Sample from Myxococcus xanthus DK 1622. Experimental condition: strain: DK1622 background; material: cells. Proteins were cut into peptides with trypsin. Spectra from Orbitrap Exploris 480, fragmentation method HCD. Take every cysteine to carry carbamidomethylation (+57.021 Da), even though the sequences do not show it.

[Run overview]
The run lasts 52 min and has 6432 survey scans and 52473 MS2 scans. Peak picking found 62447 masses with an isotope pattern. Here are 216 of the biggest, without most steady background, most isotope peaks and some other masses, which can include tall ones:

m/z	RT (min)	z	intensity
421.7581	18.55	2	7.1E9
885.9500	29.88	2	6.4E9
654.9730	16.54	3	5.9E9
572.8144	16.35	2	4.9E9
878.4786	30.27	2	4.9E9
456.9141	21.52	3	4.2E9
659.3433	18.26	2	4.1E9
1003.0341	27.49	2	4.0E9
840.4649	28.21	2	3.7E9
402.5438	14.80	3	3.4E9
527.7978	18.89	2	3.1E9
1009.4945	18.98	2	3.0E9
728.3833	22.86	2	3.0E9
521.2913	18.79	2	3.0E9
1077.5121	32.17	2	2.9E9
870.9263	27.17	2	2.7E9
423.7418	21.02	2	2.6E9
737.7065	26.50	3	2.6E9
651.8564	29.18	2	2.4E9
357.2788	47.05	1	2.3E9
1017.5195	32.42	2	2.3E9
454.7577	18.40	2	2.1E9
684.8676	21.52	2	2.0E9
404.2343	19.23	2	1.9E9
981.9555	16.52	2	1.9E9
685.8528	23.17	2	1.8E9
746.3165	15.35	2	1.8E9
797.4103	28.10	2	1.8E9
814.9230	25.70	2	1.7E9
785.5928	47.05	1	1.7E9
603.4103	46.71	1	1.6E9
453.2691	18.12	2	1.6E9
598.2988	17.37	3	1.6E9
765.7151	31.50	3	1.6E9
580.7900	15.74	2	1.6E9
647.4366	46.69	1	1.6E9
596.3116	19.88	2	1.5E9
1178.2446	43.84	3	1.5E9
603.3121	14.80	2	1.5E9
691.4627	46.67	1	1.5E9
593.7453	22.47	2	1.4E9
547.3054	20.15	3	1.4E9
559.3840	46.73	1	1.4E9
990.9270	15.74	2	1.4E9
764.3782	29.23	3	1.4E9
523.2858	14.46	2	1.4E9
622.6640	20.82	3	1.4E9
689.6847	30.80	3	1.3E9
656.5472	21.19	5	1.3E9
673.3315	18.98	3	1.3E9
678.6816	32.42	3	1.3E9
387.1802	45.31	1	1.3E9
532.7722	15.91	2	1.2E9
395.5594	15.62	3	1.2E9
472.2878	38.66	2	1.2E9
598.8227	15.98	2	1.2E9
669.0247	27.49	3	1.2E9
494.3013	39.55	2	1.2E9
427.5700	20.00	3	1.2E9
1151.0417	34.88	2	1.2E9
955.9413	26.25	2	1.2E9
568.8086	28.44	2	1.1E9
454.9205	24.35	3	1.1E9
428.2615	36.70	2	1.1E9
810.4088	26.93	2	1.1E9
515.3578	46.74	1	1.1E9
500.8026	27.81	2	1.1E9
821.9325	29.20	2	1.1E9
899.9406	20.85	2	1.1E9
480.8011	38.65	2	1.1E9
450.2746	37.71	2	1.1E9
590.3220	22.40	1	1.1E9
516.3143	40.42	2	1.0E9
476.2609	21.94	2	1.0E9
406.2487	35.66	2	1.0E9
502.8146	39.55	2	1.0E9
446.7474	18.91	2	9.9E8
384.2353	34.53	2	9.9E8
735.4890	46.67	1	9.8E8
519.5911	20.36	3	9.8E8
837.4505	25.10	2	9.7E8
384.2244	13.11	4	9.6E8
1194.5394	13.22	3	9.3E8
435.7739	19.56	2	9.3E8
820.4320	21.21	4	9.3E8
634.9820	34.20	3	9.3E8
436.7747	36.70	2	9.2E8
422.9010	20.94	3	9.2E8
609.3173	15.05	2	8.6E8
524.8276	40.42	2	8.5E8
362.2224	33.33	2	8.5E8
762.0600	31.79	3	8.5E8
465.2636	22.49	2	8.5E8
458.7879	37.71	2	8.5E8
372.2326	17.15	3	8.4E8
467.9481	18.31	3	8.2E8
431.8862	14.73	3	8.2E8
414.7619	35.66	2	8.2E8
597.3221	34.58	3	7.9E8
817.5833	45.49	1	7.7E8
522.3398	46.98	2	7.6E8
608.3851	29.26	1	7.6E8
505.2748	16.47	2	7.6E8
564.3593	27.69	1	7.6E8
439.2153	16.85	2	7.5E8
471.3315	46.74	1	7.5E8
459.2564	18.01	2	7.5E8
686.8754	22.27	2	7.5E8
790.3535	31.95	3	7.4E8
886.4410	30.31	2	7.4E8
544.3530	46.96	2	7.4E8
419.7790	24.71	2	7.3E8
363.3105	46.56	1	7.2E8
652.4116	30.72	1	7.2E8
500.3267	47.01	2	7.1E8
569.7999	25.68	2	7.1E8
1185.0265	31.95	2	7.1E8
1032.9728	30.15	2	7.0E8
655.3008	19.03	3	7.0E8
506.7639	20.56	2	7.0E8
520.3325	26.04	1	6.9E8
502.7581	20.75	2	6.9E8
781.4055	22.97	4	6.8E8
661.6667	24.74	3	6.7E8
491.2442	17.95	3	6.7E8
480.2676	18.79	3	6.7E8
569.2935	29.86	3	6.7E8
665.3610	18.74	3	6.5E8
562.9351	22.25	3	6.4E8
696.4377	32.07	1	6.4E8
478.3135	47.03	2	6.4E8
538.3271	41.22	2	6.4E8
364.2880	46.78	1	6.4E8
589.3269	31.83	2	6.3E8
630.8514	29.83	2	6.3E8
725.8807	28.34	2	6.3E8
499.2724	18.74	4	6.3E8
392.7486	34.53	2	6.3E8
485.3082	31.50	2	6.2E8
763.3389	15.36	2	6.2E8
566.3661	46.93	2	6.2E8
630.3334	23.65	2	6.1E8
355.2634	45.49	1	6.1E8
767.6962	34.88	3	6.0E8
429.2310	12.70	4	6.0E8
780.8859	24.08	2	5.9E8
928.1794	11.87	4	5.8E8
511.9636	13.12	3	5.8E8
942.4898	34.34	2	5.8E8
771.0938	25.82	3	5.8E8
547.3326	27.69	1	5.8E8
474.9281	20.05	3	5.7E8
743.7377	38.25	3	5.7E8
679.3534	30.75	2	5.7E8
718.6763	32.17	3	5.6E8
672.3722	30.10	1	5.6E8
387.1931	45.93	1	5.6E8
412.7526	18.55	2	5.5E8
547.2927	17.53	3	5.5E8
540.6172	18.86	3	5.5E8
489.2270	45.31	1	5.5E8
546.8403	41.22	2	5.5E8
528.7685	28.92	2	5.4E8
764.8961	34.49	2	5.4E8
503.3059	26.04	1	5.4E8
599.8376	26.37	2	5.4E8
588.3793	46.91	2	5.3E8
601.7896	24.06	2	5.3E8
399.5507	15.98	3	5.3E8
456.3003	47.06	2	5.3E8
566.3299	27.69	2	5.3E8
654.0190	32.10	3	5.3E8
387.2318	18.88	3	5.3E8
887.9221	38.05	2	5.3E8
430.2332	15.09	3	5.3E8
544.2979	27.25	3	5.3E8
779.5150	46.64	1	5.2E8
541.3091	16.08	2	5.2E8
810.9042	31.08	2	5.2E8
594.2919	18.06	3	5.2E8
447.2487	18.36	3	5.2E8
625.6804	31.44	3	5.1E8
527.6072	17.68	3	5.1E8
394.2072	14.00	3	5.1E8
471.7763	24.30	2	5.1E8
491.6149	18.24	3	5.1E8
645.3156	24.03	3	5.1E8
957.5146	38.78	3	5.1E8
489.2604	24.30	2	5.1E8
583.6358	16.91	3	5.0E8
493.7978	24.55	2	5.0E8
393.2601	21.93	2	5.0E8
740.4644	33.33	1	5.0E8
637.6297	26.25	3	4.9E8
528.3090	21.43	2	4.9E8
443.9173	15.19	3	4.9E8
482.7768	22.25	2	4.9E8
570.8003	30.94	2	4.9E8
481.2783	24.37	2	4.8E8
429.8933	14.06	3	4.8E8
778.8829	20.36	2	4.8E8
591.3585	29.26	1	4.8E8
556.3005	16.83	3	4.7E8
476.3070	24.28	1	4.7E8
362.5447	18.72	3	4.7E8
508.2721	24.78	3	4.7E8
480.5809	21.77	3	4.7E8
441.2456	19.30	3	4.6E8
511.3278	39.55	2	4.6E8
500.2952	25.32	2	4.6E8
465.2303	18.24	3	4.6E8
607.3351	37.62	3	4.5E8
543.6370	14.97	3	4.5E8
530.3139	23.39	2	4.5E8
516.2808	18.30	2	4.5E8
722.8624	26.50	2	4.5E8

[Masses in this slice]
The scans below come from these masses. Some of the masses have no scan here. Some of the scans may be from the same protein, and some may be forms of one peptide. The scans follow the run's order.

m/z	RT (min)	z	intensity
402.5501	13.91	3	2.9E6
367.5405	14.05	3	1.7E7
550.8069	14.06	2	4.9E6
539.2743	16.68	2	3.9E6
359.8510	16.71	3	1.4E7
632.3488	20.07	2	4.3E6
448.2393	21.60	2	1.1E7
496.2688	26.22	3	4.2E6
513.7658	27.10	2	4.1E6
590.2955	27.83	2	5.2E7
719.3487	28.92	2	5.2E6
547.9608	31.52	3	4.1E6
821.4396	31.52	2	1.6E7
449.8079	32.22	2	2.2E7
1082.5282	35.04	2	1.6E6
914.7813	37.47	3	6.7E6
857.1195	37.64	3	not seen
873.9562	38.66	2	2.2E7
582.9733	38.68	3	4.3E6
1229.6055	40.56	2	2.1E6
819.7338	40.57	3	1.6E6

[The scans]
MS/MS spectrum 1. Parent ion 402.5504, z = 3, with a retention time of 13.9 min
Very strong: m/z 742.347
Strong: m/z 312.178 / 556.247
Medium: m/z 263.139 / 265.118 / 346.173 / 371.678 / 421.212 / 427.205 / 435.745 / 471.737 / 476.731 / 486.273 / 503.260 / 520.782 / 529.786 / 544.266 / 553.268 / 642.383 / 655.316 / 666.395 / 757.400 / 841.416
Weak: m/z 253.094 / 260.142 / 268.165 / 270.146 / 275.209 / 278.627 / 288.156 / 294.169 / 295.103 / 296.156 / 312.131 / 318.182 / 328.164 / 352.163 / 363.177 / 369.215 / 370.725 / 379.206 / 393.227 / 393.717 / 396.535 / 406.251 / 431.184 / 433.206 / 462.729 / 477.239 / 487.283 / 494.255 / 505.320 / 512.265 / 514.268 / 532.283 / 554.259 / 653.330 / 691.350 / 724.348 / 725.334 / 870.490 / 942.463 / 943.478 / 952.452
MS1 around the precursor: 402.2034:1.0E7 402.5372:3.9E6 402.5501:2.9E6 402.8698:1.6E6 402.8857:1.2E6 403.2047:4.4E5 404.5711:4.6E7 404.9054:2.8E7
Marked peaks:
* 529.786 = y9^2
* 486.273 = y8^2
* 757.400 = y6
* 520.782 = y9-H2O^2
* 435.745 = y7^2
* 642.383 = y5
* 870.490 = y7
* 406.251 = y3
* 379.206 = y6^2
* 275.209 = y2
* 505.320 = y4
Candidate: FSTIDHVMKK
Reliability: 0.99
Protein: FKBP-type peptidyl-prolyl isomerase, trigger factor family (MXAN_1178, Q1DD35)

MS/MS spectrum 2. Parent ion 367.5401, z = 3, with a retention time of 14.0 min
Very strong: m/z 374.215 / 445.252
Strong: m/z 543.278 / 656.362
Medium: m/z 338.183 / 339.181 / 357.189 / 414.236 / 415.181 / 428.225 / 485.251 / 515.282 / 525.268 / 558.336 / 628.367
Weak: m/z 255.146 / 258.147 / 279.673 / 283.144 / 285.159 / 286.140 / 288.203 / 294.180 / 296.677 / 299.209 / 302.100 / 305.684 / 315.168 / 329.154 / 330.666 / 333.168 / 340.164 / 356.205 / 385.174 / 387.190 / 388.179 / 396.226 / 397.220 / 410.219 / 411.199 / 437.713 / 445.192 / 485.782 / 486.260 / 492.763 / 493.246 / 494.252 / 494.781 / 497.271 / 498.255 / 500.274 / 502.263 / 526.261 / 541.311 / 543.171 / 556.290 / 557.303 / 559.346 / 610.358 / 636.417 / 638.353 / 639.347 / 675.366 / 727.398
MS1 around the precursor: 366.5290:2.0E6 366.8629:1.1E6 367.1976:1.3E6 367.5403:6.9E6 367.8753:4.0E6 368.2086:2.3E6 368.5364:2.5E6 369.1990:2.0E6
Marked peaks:
* 445.252 = y4
* 374.215 = y3
* 543.278 = b5
* 656.362 = b6
* 414.236 = b4
* 357.189 = y3-NH3
* 525.268 = b5-H2O
* 515.282 = a5
* 628.367 = a6
* 415.181 = LGDE internal
* 558.336 = y5
* 638.353 = b6-H2O
* 356.205 = y3-H2O
* 396.226 = b4-H2O
* 727.398 = b7
* 302.100 = GDE internal
* 286.140 = LGD internal
* 299.209 = b3
* 279.673 = y5^2
* 541.311 = y5-NH3
Candidate: KLGDELAQAR
Reliability: 0.99
Protein: FKBP-type peptidyl-prolyl isomerase, trigger factor family (MXAN_1178, Q1DD35)

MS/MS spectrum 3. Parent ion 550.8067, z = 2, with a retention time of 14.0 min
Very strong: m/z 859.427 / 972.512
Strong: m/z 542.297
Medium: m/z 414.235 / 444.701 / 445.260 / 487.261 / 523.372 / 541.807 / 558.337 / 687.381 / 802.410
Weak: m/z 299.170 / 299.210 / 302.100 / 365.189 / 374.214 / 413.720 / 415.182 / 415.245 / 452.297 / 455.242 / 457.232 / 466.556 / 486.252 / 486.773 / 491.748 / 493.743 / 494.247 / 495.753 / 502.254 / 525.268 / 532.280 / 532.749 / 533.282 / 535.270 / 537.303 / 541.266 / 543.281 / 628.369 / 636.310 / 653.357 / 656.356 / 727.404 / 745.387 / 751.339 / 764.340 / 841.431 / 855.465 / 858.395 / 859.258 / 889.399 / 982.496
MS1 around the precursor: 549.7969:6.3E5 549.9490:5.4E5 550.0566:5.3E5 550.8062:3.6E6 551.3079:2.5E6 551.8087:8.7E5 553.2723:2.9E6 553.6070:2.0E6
The same neutral mass as scan 2, at another charge and at about the same time. Recurring here: scan 2's b3, b4, b5, b6, b7, y3, y4 and y5.
Marked peaks:
* 859.427 = y8
* 972.512 = y9
* 542.297 = precursor-NH3^2
* 687.381 = y6
* 558.337 = y5
* 802.410 = y7
* 445.260 = y4
* 414.235 = b4
* 541.807 = precursor-H2O^2
* 374.214 = y3
* 299.210 = b3
* 656.356 = b6
* 525.268 = b5-H2O
* 855.465 = b8
* 455.242 = b9-NH3^2
* 628.369 = a6
* 415.182 = LGDE internal
* 302.100 = GDE internal
* 841.431 = y8-H2O
* 543.281 = b5
* 727.404 = b7
Candidate: KLGDELAQAR
Reliability: 0.99
Protein: FKBP-type peptidyl-prolyl isomerase, trigger factor family (MXAN_1178, Q1DD35)

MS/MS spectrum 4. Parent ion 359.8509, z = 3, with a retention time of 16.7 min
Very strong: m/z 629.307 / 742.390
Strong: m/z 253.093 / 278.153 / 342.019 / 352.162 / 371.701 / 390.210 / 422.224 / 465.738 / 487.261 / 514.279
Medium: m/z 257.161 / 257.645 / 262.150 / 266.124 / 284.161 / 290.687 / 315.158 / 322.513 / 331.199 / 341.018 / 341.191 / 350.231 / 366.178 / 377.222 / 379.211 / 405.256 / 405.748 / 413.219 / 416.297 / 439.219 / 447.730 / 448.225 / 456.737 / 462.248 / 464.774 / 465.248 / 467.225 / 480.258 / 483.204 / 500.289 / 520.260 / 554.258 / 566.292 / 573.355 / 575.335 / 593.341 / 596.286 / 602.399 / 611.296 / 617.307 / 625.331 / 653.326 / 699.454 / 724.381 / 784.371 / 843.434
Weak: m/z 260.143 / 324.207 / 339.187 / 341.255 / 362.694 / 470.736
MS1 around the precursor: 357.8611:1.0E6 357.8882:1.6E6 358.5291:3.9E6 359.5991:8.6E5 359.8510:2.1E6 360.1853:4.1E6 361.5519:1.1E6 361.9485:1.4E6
Against scan 1, the neutral mass is about 128.10 Da lighter. Shifted by that mass, divided by the ion's charge: that scan's y3 to 278.153 (y2 here), y4 to 377.222 (y3 here), y5 to 514.279 (y4 here), y6 to 629.307 (y5 here), y6^2 to 315.158 (y5^2 here).
Marked peaks:
* 629.307 = y5
* 742.390 = y6
* 422.224 = y7^2
* 352.162 = DHV internal
* 514.279 = y4
* 465.738 = y8^2
* 278.153 = y2
* 371.701 = y6^2
* 253.093 = DH internal
* 465.248 = IDHV internal
* 377.222 = y3
* 366.178 = IDH internal
* 467.225 = TIDH internal
* 456.737 = y8-H2O^2
* 483.204 = DHVM internal
* 611.296 = y5-H2O
* 257.645 = y4^2
* 315.158 = y5^2
* 413.219 = y7-H2O^2
* 724.381 = y6-H2O
* 843.434 = y7
* 260.143 = y2-H2O
* 362.694 = y6-H2O^2
Candidate: FSTIDHVMK
Reliability: 0.99
Protein: FKBP-type peptidyl-prolyl isomerase, trigger factor family (MXAN_1178, Q1DD35)

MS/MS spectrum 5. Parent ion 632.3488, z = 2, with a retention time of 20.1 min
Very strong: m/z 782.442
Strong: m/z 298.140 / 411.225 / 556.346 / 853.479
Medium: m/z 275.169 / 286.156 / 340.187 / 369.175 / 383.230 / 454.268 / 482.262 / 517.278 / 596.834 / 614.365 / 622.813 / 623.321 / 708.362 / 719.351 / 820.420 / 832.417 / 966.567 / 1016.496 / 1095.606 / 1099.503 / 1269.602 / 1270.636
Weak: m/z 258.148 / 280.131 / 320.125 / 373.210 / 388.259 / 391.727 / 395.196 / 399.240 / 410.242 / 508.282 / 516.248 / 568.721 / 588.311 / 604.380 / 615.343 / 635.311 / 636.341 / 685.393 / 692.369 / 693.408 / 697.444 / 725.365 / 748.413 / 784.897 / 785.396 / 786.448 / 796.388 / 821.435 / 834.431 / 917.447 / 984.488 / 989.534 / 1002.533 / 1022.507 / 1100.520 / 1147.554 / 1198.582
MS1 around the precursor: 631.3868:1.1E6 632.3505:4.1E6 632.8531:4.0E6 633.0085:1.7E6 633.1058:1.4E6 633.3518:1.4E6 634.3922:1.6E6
Marked peaks:
* 782.442 = y7
* 853.479 = y8
* 556.346 = y5
* 298.140 = b3
* 411.225 = b4
* 340.187 = PEL internal
* 482.262 = b5
* 966.567 = y9
* 454.268 = a5
* 1095.606 = y10
* 596.834 = y11^2
* 383.230 = a4
* 275.169 = y2
* 708.362 = b7
* 508.282 = PELAP internal
* 280.131 = b3-H2O
* 410.242 = PALQ internal
* 395.196 = APEP internal
* 388.259 = y3
* 258.148 = y2-NH3
* 391.727 = y7^2
* 685.393 = y6
* 989.534 = b10
Candidate: APELAPEPALQK
Reliability: 0.99
Protein: Glucose-6-phosphate isomerase (pgi, Q1CX51)
Probably mixed in: KVVWLAVDSTAHNTPEK (3+, m/z 632.34): y3 373.210, b6 697.444, y10 1099.503, y12 1269.602

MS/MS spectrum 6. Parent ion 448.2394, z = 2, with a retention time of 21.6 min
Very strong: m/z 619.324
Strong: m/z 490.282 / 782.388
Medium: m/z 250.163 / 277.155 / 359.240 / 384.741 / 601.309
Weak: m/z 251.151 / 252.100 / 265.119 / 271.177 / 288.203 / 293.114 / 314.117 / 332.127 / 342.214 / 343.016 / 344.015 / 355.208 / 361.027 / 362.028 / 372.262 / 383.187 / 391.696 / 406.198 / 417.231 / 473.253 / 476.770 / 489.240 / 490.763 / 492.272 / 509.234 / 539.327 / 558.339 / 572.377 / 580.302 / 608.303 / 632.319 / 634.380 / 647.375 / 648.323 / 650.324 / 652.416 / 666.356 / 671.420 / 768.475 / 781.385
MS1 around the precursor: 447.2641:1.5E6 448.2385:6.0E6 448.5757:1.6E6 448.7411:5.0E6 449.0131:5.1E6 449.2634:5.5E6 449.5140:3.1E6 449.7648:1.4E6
Marked peaks:
* 619.324 = y5
* 782.388 = y6
* 490.282 = y4
* 277.155 = b2
* 601.309 = y5-H2O
* 359.240 = y3
* 265.119 = YE-CO internal
* 293.114 = YE internal
* 288.203 = y2
* 406.198 = b3
* 342.214 = y3-NH3
* 271.177 = y2-NH3
* 332.127 = EMA internal
* 391.696 = y6^2
* 314.117 = EMA-H2O internal
* 383.187 = y6-NH3^2
* 473.253 = y4-NH3
Candidate: LYEMALR
Reliability: 0.99
Protein: FKBP-type peptidyl-prolyl isomerase, trigger factor family (MXAN_1178, Q1DD35)
Probably mixed in: HLEEVKPFLQSIKPK (4+, m/z 449.01): b2 251.151, y3 372.262, b4 509.234, y5 572.377, b5 608.303

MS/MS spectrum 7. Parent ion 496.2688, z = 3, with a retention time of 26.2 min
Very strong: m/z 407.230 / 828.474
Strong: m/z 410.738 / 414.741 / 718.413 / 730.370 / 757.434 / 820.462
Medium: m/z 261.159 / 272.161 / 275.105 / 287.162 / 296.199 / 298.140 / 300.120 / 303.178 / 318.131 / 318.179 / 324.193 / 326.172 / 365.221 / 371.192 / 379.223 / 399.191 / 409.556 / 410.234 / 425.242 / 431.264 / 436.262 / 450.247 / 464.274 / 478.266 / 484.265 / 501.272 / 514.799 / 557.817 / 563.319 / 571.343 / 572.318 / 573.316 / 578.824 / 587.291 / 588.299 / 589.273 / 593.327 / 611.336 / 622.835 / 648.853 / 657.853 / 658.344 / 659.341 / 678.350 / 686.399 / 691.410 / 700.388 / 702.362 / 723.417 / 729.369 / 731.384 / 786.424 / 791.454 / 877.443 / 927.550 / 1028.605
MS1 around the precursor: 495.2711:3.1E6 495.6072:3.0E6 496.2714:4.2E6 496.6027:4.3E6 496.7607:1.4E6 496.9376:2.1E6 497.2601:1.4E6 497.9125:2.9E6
Marked peaks:
* 828.474 = y8
* 414.741 = y8^2
* 730.370 = b7
* 757.434 = y7
* 573.316 = y5
* 464.274 = y9^2
* 686.399 = y6
* 514.799 = y10^2
* 326.172 = b3-H2O
* 272.161 = TVA internal
* 318.131 = TDT internal
* 300.120 = TDT-H2O internal
* 927.550 = y9
* 436.262 = y4
* 572.318 = y11^2
* 622.835 = y12^2
* 1028.605 = y10
* 379.223 = y7^2
* 287.162 = y5^2
* 365.221 = y3
Candidate: EITDTVAAIHAFAK
Reliability: 0.99
Protein: Glucose-6-phosphate isomerase (pgi, Q1CX51)

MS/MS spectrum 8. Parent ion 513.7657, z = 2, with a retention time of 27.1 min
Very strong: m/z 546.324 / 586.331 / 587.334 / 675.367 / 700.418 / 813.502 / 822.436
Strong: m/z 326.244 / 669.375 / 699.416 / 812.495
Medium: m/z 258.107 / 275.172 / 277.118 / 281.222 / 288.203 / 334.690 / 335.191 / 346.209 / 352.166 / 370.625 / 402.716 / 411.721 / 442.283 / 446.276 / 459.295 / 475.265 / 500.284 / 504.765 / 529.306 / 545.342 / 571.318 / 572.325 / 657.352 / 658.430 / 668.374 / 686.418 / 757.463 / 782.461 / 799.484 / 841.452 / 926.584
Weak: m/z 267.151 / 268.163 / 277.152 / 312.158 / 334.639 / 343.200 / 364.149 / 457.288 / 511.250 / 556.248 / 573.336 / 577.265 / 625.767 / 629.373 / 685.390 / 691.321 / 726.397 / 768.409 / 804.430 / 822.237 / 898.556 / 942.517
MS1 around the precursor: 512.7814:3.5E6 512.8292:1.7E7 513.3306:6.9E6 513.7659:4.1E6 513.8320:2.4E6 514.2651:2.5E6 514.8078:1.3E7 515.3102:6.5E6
Marked peaks:
* 822.436 = y8
* 546.324 = y6
* 675.367 = y7
* 275.172 = y3
* 346.209 = y4
* 657.352 = y7-H2O
* 411.721 = y8^2
* 459.295 = y5
* 402.716 = y8-H2O^2
* 352.166 = b3
* 504.765 = precursor-H2O^2
* 364.149 = FES internal
* 804.430 = y8-H2O
Candidate: GFFESLAGAK
Reliability: 0.99
Protein: FKBP-type peptidyl-prolyl isomerase, trigger factor family (MXAN_1178, Q1DD35)

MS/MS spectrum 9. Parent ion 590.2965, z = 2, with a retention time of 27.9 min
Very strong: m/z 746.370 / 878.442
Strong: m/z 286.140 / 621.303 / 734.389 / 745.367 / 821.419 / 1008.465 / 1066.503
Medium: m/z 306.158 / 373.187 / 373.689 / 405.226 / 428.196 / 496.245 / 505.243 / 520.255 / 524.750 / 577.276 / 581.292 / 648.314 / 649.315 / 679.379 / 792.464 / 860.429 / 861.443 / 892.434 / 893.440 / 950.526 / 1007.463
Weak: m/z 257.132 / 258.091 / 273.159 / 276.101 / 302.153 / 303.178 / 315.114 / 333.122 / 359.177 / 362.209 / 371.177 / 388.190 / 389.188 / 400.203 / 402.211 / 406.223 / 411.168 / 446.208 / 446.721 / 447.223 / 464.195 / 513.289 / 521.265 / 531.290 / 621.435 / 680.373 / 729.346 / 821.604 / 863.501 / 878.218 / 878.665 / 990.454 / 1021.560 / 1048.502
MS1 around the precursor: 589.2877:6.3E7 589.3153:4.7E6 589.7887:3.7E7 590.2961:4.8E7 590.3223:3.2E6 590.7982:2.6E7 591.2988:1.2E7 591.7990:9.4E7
Marked peaks:
* 878.442 = y8
* 621.303 = y5
* 1066.503 = y10
* 821.419 = y7
* 734.389 = y6
* 405.226 = y3
* 520.255 = y4
* 581.292 = precursor-H2O^2
* 860.429 = y8-H2O
* 505.243 = y9^2
* 306.158 = y2
* 524.750 = y10-H2O^2
* 428.196 = b5-H2O
* 402.211 = y7-H2O^2
* 276.101 = MGS internal
* 446.208 = b5
* 359.177 = b4
* 258.091 = MGS-H2O internal
* 302.153 = b3
* 333.122 = GMGS internal
* 1048.502 = y10-H2O
* 389.188 = MGSI internal
Candidate: LGMGSITDVMR
Reliability: 0.99
Protein: FKBP-type peptidyl-prolyl isomerase, trigger factor family (MXAN_1178, Q1DD35)
Probably mixed in: GIDFPALCER (2+, m/z 589.29): b3 286.140, y3 464.195, y4 577.276, y5 648.314, y6 745.367, y7 892.434, y8 1007.463

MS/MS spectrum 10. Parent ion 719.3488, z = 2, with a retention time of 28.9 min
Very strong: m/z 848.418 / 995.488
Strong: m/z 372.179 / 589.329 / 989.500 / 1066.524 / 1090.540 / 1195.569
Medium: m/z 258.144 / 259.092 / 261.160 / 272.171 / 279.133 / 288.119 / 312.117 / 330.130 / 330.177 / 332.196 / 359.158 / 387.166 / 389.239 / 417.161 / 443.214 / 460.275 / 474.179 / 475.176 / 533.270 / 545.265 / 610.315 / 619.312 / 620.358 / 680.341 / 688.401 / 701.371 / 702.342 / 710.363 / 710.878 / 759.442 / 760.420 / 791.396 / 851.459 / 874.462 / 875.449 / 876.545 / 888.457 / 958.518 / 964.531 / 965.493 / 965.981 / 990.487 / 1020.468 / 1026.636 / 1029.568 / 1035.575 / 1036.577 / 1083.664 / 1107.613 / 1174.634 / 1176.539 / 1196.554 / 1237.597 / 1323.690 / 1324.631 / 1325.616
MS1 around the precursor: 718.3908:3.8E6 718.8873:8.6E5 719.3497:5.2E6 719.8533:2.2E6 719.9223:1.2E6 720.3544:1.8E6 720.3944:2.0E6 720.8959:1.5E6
Marked peaks:
* 848.418 = y8
* 995.488 = y9
* 1195.569 = y11
* 1066.524 = y10
* 372.179 = b3
* 791.396 = y7
* 443.214 = b4
* 460.275 = y4
* 330.130 = EEA internal
* 389.239 = y3
* 702.342 = y6-H2O
* 259.092 = EE internal
* 258.144 = y2-H2O
* 312.117 = EEA-H2O internal
Candidate: LEEAFGAMEALEK
Reliability: 0.99
Protein: Glucose-6-phosphate isomerase (pgi, Q1CX51)
Probably mixed in: LSFTDDAVTELAR (2+, m/z 719.37): y5 589.329, y6 688.401, y8 874.462, y10 1090.540, y12 1324.631

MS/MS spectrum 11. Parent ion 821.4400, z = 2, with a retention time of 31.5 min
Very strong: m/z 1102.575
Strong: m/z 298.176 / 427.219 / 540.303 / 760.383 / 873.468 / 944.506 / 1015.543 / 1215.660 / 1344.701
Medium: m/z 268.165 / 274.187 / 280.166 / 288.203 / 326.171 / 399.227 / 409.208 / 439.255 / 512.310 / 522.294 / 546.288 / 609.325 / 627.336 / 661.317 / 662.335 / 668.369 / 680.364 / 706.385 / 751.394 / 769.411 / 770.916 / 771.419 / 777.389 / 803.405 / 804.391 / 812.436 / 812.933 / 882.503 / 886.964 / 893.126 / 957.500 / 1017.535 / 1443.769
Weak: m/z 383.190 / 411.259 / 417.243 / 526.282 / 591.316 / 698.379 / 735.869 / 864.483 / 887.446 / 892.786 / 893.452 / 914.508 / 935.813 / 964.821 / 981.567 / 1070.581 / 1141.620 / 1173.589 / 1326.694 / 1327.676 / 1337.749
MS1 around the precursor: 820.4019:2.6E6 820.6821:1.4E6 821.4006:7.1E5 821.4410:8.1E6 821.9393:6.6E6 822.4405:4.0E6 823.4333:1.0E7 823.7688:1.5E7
Marked peaks:
* 1102.575 = y10
* 427.219 = b4
* 944.506 = y8
* 1215.660 = y11
* 1015.543 = y9
* 1344.701 = y12
* 873.468 = y7
* 298.176 = b3
* 760.383 = y6
* 540.303 = b5
* 326.171 = PVE internal
* 661.317 = y5
* 1443.769 = y13
* 546.288 = y4
* 812.933 = precursor-NH3^2
* 439.255 = PVEL internal
* 680.364 = b7-H2O
* 771.419 = y14^2 13C
* 288.203 = y2
* 512.310 = a5
* 627.336 = b6
* 769.411 = b8
* 280.166 = b3-H2O
* 770.916 = y14^2
* 522.294 = b5-H2O
* 812.436 = precursor-H2O^2
* 609.325 = b6-H2O
* 751.394 = b8-H2O
* 409.208 = b4-H2O
* 399.227 = a4
* 1326.694 = y12-H2O
* 698.379 = b7
* 417.243 = y3
* 864.483 = b9-H2O
* 981.567 = b10
* 1327.676 = y12-NH3
Candidate: TPVELSAALVDEEIR
Reliability: 0.99
Protein: FKBP-type peptidyl-prolyl isomerase, trigger factor family (MXAN_1178, Q1DD35)

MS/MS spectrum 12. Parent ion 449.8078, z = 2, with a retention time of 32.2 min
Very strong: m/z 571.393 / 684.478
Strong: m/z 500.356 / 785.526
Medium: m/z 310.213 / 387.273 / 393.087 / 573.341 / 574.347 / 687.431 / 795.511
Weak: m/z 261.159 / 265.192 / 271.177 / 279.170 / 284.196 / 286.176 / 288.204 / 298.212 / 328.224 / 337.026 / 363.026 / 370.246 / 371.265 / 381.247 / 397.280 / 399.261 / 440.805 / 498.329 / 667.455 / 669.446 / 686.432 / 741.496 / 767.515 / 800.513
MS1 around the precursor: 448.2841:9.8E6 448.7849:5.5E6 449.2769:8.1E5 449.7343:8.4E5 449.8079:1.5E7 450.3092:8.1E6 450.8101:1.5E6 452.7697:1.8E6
Marked peaks:
* 684.478 = y6
* 571.393 = y5
* 785.526 = y7
* 500.356 = y4
* 310.213 = b3-H2O
* 387.273 = y3
* 288.204 = y2
* 399.261 = b4
* 286.176 = TLA internal
* 271.177 = y2-NH3
* 298.212 = LAL internal
* 767.515 = y7-H2O
* 284.196 = ALV internal
* 370.246 = y3-NH3
* 397.280 = LALV internal
* 328.224 = b3
* 440.805 = precursor-H2O^2
* 371.265 = a4
* 667.455 = y6-NH3
* 381.247 = b4-H2O
Candidate: ITLALVLR
Reliability: 0.99
Protein: FKBP-type peptidyl-prolyl isomerase, trigger factor family (MXAN_1178, Q1DD35)

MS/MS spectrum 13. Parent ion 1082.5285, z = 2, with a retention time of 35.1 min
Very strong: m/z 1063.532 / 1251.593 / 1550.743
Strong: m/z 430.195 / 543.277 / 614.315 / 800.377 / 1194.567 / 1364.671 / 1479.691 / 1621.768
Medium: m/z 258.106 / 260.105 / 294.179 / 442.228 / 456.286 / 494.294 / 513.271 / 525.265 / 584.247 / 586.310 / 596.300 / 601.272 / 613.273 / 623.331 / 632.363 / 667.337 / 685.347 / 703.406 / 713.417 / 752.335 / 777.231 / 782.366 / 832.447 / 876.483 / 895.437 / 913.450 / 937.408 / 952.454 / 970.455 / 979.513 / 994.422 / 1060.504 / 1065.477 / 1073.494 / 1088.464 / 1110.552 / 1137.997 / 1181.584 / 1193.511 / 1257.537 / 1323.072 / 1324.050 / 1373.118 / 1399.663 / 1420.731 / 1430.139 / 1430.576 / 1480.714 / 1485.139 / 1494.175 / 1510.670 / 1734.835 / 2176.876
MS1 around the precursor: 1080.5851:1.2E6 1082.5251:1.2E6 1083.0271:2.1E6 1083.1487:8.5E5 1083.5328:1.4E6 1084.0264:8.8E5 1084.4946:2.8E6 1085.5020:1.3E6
Marked peaks:
* 1251.593 = y11
* 1063.532 = y9
* 1550.743 = y14
* 1621.768 = y15
* 1479.691 = y13
* 1194.567 = y10
* 1364.671 = y12
* 430.195 = b4
* 800.377 = b8
* 614.315 = b6
* 543.277 = b5
* 685.347 = b7
* 596.300 = b6-H2O
* 258.106 = EQ internal
* 294.179 = y2
* 1734.835 = y16
* 913.450 = b9
* 494.294 = y4
* 525.265 = b5-H2O
* 667.337 = b7-H2O
* 623.331 = y5
* 442.228 = AEQL internal
* 782.366 = b8-H2O
* 895.437 = b9-H2O
Candidate: TAEQLAADIGMPDEVETVFK
Reliability: 0.99
Protein: Glucose-6-phosphate isomerase (pgi, Q1CX51)
Probably mixed in: MQQNVNQQVGMDGGDEDFAAMFEASLKER (3+, m/z 1082.48): b2 260.105, b5 601.272, y6 703.406, y7 832.447, y8 979.513, y9 1110.552

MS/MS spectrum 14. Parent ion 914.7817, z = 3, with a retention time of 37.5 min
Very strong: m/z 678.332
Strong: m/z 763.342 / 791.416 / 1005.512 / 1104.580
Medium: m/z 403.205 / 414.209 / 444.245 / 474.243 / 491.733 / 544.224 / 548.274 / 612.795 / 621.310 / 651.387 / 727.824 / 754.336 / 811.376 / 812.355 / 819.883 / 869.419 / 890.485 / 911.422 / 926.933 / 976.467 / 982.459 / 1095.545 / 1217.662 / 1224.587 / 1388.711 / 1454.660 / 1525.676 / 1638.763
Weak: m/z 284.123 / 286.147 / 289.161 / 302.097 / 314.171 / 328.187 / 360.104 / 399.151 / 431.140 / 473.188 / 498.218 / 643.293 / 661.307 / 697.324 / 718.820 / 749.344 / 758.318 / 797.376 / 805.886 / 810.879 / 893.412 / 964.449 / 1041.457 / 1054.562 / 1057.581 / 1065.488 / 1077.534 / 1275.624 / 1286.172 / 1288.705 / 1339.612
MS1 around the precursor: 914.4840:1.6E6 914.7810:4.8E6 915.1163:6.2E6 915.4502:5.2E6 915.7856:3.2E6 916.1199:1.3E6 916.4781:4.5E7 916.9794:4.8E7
Marked peaks:
* 678.332 = y6
* 1005.512 = y9
* 791.416 = y7
* 1104.580 = y10
* 763.342 = b14^2
* 621.310 = y5
* 474.243 = y4
* 982.459 = b9
* 926.933 = b17^2
* 727.824 = b13^2
* 890.485 = y8
* 819.883 = b15^2
* 1095.545 = b10
* 911.422 = b8
* 403.205 = y3
* 1525.676 = b14
* 1217.662 = y11
* 414.209 = b3
* 812.355 = b7
* 869.419 = b16^2
* 1224.587 = b11
* 1638.763 = b15
* 754.336 = b14-H2O^2
* 491.733 = b9^2
* 811.376 = b15-NH3^2
* 976.467 = b18^2
* 612.795 = b11^2
* 548.274 = b10^2
* 289.161 = y2
* 399.151 = PGED internal
* 661.307 = y6-NH3
* 360.104 = EDD internal
* 810.879 = b15-H2O^2
* 314.171 = ALE internal
* 697.324 = b6
* 328.187 = LVD internal
* 1077.534 = b10-H2O
* 473.188 = LEDD internal
* 718.820 = b13-H2O^2
* 964.449 = b9-H2O
* 893.412 = b8-H2O
* 302.097 = GED internal
* 431.140 = EDDA internal
* 1288.705 = y12
* 1339.612 = b12
* 284.123 = PGE internal
* 498.218 = PGEDV internal
Candidate: ERQPGEDVALEDDALVDVLGFANNR
Reliability: 0.99
Protein: FKBP-type peptidyl-prolyl isomerase, trigger factor family (MXAN_1178, Q1DD35)

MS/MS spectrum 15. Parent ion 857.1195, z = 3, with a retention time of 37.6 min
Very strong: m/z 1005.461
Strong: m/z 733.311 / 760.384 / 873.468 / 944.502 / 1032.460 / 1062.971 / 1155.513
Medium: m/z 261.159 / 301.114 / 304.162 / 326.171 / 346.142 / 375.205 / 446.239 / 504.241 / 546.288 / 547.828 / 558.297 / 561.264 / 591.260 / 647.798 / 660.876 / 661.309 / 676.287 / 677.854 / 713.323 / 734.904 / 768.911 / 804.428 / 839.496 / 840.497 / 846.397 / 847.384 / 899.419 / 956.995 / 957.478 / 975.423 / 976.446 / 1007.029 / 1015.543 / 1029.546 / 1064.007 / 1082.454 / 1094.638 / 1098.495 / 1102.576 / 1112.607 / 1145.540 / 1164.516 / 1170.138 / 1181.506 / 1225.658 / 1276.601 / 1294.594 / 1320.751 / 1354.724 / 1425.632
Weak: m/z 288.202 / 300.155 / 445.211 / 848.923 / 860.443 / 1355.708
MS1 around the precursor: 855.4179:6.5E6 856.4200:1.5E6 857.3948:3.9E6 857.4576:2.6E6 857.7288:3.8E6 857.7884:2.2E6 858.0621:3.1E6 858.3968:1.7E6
Against scan 11, the neutral mass is about 927.47 Da heavier. Shared peaks include scan 11's y2, y4, y5, y6, y7, y8, y9 and y10. Moved by the same mass: that scan's b3 to 1225.658 (b11 here).
Marked peaks:
* 760.384 = y6
* 944.502 = y8
* 873.468 = y7
* 661.309 = y5
* 1102.576 = y10
* 346.142 = b3
* 1015.543 = y9
* 1170.138 = y21^2
* 546.288 = y4
* 558.297 = b5
* 677.854 = b12^2
* 1029.546 = b9
* 1225.658 = b11
* 326.171 = PVE internal
* 768.911 = b14-H2O^2
* 956.995 = y17^2
* 1112.607 = y20^2
* 804.428 = b15-H2O^2
* 445.211 = b4
* 288.202 = y2
Candidate: VMDVLVDRTPVELSAALVDEEIR
Reliability: 0.99
Protein: FKBP-type peptidyl-prolyl isomerase, trigger factor family (MXAN_1178, Q1DD35)

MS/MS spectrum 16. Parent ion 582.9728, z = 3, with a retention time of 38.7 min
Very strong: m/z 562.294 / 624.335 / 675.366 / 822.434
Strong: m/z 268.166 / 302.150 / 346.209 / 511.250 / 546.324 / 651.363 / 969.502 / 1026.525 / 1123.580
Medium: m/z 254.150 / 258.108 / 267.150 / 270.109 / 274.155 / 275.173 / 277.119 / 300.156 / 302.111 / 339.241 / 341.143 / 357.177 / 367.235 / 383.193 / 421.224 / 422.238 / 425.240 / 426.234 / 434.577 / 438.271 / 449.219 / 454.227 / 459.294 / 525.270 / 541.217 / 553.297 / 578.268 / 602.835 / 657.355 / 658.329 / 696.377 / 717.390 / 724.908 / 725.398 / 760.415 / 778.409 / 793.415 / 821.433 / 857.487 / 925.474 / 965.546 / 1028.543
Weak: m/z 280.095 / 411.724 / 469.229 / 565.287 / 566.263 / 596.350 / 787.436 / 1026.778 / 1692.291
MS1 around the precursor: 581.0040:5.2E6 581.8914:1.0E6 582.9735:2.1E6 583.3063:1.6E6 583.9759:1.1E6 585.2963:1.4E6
Against scan 8, the neutral mass is about 720.38 Da heavier. The peaks in common include scan 8's y3, y4, y5, y6, y7, y8 and y8^2.
Marked peaks:
* 562.294 = y11^2
* 624.335 = b7
* 675.366 = y7
* 822.434 = y8
* 1123.580 = y11
* 546.324 = y6
* 1026.525 = y10
* 511.250 = b6
* 268.166 = PGL internal
* 969.502 = y9
* 302.150 = PGF internal
* 346.209 = y4
* 778.409 = b9
* 357.177 = b4
* 275.173 = y3
* 657.355 = y7-H2O
* 270.109 = DPG internal
* 925.474 = b10
* 277.119 = FE internal
* 454.227 = b5
* 459.294 = y5
* 422.238 = PGLPG internal
* 383.193 = DPGL internal
* 258.108 = AAD internal
* 449.219 = PGFF internal
* 426.234 = a5
* 341.143 = ADPG internal
* 411.724 = y8^2
Candidate: VAADPGLPGFFESLAGAK
Reliability: 0.99
Protein: FKBP-type peptidyl-prolyl isomerase, trigger factor family (MXAN_1178, Q1DD35)

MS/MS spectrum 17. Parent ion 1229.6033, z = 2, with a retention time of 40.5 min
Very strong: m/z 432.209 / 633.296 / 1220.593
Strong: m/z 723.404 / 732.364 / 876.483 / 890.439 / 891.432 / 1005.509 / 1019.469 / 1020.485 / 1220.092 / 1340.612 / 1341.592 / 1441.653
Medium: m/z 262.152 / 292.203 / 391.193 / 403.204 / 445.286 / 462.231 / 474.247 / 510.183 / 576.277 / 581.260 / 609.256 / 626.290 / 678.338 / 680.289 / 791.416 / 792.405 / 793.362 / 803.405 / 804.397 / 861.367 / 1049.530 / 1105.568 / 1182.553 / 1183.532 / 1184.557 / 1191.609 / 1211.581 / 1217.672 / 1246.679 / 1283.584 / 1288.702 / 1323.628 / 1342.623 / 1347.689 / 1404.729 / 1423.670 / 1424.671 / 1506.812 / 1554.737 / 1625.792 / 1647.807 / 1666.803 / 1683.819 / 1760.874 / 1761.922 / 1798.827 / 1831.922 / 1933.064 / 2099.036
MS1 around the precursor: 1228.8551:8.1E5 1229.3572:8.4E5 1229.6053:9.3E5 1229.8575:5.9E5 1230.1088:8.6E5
Marked peaks:
* 1220.593 = precursor-NH3^2
* 1220.092 = precursor-H2O^2
* 1005.509 = y9
* 680.289 = b7-NH3
* 609.256 = b6-NH3
* 510.183 = b5-NH3
* 678.338 = y6
* 1647.807 = y15
* 791.416 = y7
* 1831.922 = y17
* 1217.672 = y11
* 1666.803 = b16
* 1760.874 = y16
* 793.362 = b8-NH3
* 1288.702 = y12
* 626.290 = b6
* 403.204 = y3
* 474.247 = y4
Candidate: QPGEDVALEDDALVDVLGFANNR isolated at M+1
Reliability: 0.90
Protein: FKBP-type peptidyl-prolyl isomerase, trigger factor family (MXAN_1178, Q1DD35)

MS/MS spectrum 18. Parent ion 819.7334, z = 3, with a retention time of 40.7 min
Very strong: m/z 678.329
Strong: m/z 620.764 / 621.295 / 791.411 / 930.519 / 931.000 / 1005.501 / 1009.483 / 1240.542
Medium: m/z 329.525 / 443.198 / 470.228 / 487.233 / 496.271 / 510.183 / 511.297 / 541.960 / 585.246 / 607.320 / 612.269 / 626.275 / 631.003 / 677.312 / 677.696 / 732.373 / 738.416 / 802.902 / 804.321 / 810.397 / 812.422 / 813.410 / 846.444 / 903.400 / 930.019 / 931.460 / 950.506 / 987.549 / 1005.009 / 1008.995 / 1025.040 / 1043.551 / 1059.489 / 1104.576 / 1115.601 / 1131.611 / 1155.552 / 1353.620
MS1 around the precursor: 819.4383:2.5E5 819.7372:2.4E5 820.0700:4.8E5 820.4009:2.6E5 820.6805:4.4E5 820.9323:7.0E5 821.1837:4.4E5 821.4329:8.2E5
Compared with scan 14, this peptide measures about 285.14 Da lighter. The peaks in common include scan 14's y6, y7, y9 and y10. Moved by the same mass: that scan's b8 to 626.275 (b6 here), b10 to 810.397 (b8 here), b14 to 1240.542 (b12 here), b15 to 1353.620 (b13 here).
Marked peaks:
* 678.329 = y6
* 1005.501 = y9
* 791.411 = y7
* 1240.542 = b12
* 810.397 = b8
* 1104.576 = y10
* 1353.620 = b13
* 510.183 = b5-NH3
* 626.275 = b6
Candidate: QPGEDVALEDDALVDVLGFANNR
Reliability: 0.90
Protein: FKBP-type peptidyl-prolyl isomerase, trigger factor family (MXAN_1178, Q1DD35)

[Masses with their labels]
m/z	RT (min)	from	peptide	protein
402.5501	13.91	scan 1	FSTIDHVMKK	FKBP-type peptidyl-prolyl isomerase, trigger factor family (Q1DD35)
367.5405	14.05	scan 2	KLGDELAQAR	FKBP-type peptidyl-prolyl isomerase, trigger factor family (Q1DD35)
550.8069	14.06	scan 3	KLGDELAQAR	FKBP-type peptidyl-prolyl isomerase, trigger factor family (Q1DD35)
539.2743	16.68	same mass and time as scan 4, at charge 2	FSTIDHVMK	FKBP-type peptidyl-prolyl isomerase, trigger factor family (Q1DD35)
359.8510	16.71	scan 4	FSTIDHVMK	FKBP-type peptidyl-prolyl isomerase, trigger factor family (Q1DD35)
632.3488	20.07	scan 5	APELAPEPALQK	pgi
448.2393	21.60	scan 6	LYEMALR	FKBP-type peptidyl-prolyl isomerase, trigger factor family (Q1DD35)
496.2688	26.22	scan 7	EITDTVAAIHAFAK	pgi
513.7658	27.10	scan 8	GFFESLAGAK	FKBP-type peptidyl-prolyl isomerase, trigger factor family (Q1DD35)
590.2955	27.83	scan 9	LGMGSITDVMR	FKBP-type peptidyl-prolyl isomerase, trigger factor family (Q1DD35)
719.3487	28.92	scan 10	LEEAFGAMEALEK	pgi
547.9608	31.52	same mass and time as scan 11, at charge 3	TPVELSAALVDEEIR	FKBP-type peptidyl-prolyl isomerase, trigger factor family (Q1DD35)
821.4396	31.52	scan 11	TPVELSAALVDEEIR	FKBP-type peptidyl-prolyl isomerase, trigger factor family (Q1DD35)
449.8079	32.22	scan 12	ITLALVLR	FKBP-type peptidyl-prolyl isomerase, trigger factor family (Q1DD35)
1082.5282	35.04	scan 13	TAEQLAADIGMPDEVETVFK	pgi
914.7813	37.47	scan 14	ERQPGEDVALEDDALVDVLGFANNR	FKBP-type peptidyl-prolyl isomerase, trigger factor family (Q1DD35)
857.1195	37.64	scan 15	VMDVLVDRTPVELSAALVDEEIR	FKBP-type peptidyl-prolyl isomerase, trigger factor family (Q1DD35)
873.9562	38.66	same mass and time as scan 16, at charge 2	VAADPGLPGFFESLAGAK	FKBP-type peptidyl-prolyl isomerase, trigger factor family (Q1DD35)
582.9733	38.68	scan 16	VAADPGLPGFFESLAGAK	FKBP-type peptidyl-prolyl isomerase, trigger factor family (Q1DD35)
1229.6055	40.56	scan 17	QPGEDVALEDDALVDVLGFANNR isolated at M+1	FKBP-type peptidyl-prolyl isomerase, trigger factor family (Q1DD35)
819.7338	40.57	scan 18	QPGEDVALEDDALVDVLGFANNR	FKBP-type peptidyl-prolyl isomerase, trigger factor family (Q1DD35)

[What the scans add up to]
- Scans 1, 2, 3, 4, 6, 8, 9, 11, 12, 14, 15, 16, 17 and 18: 12 peptides of FKBP-type peptidyl-prolyl isomerase, trigger factor family (MXAN_1178, Q1DD35). These scans cover residues 130-154, 168-185, 236-256, 268-290, 332-339 and 386-402 of its 410 residues.
- Scans 5, 7, 10 and 13: 4 peptides of Glucose-6-phosphate isomerase (pgi, Q1CX51). These scans cover residues 43-55, 74-99 and 481-500 of its 529 residues.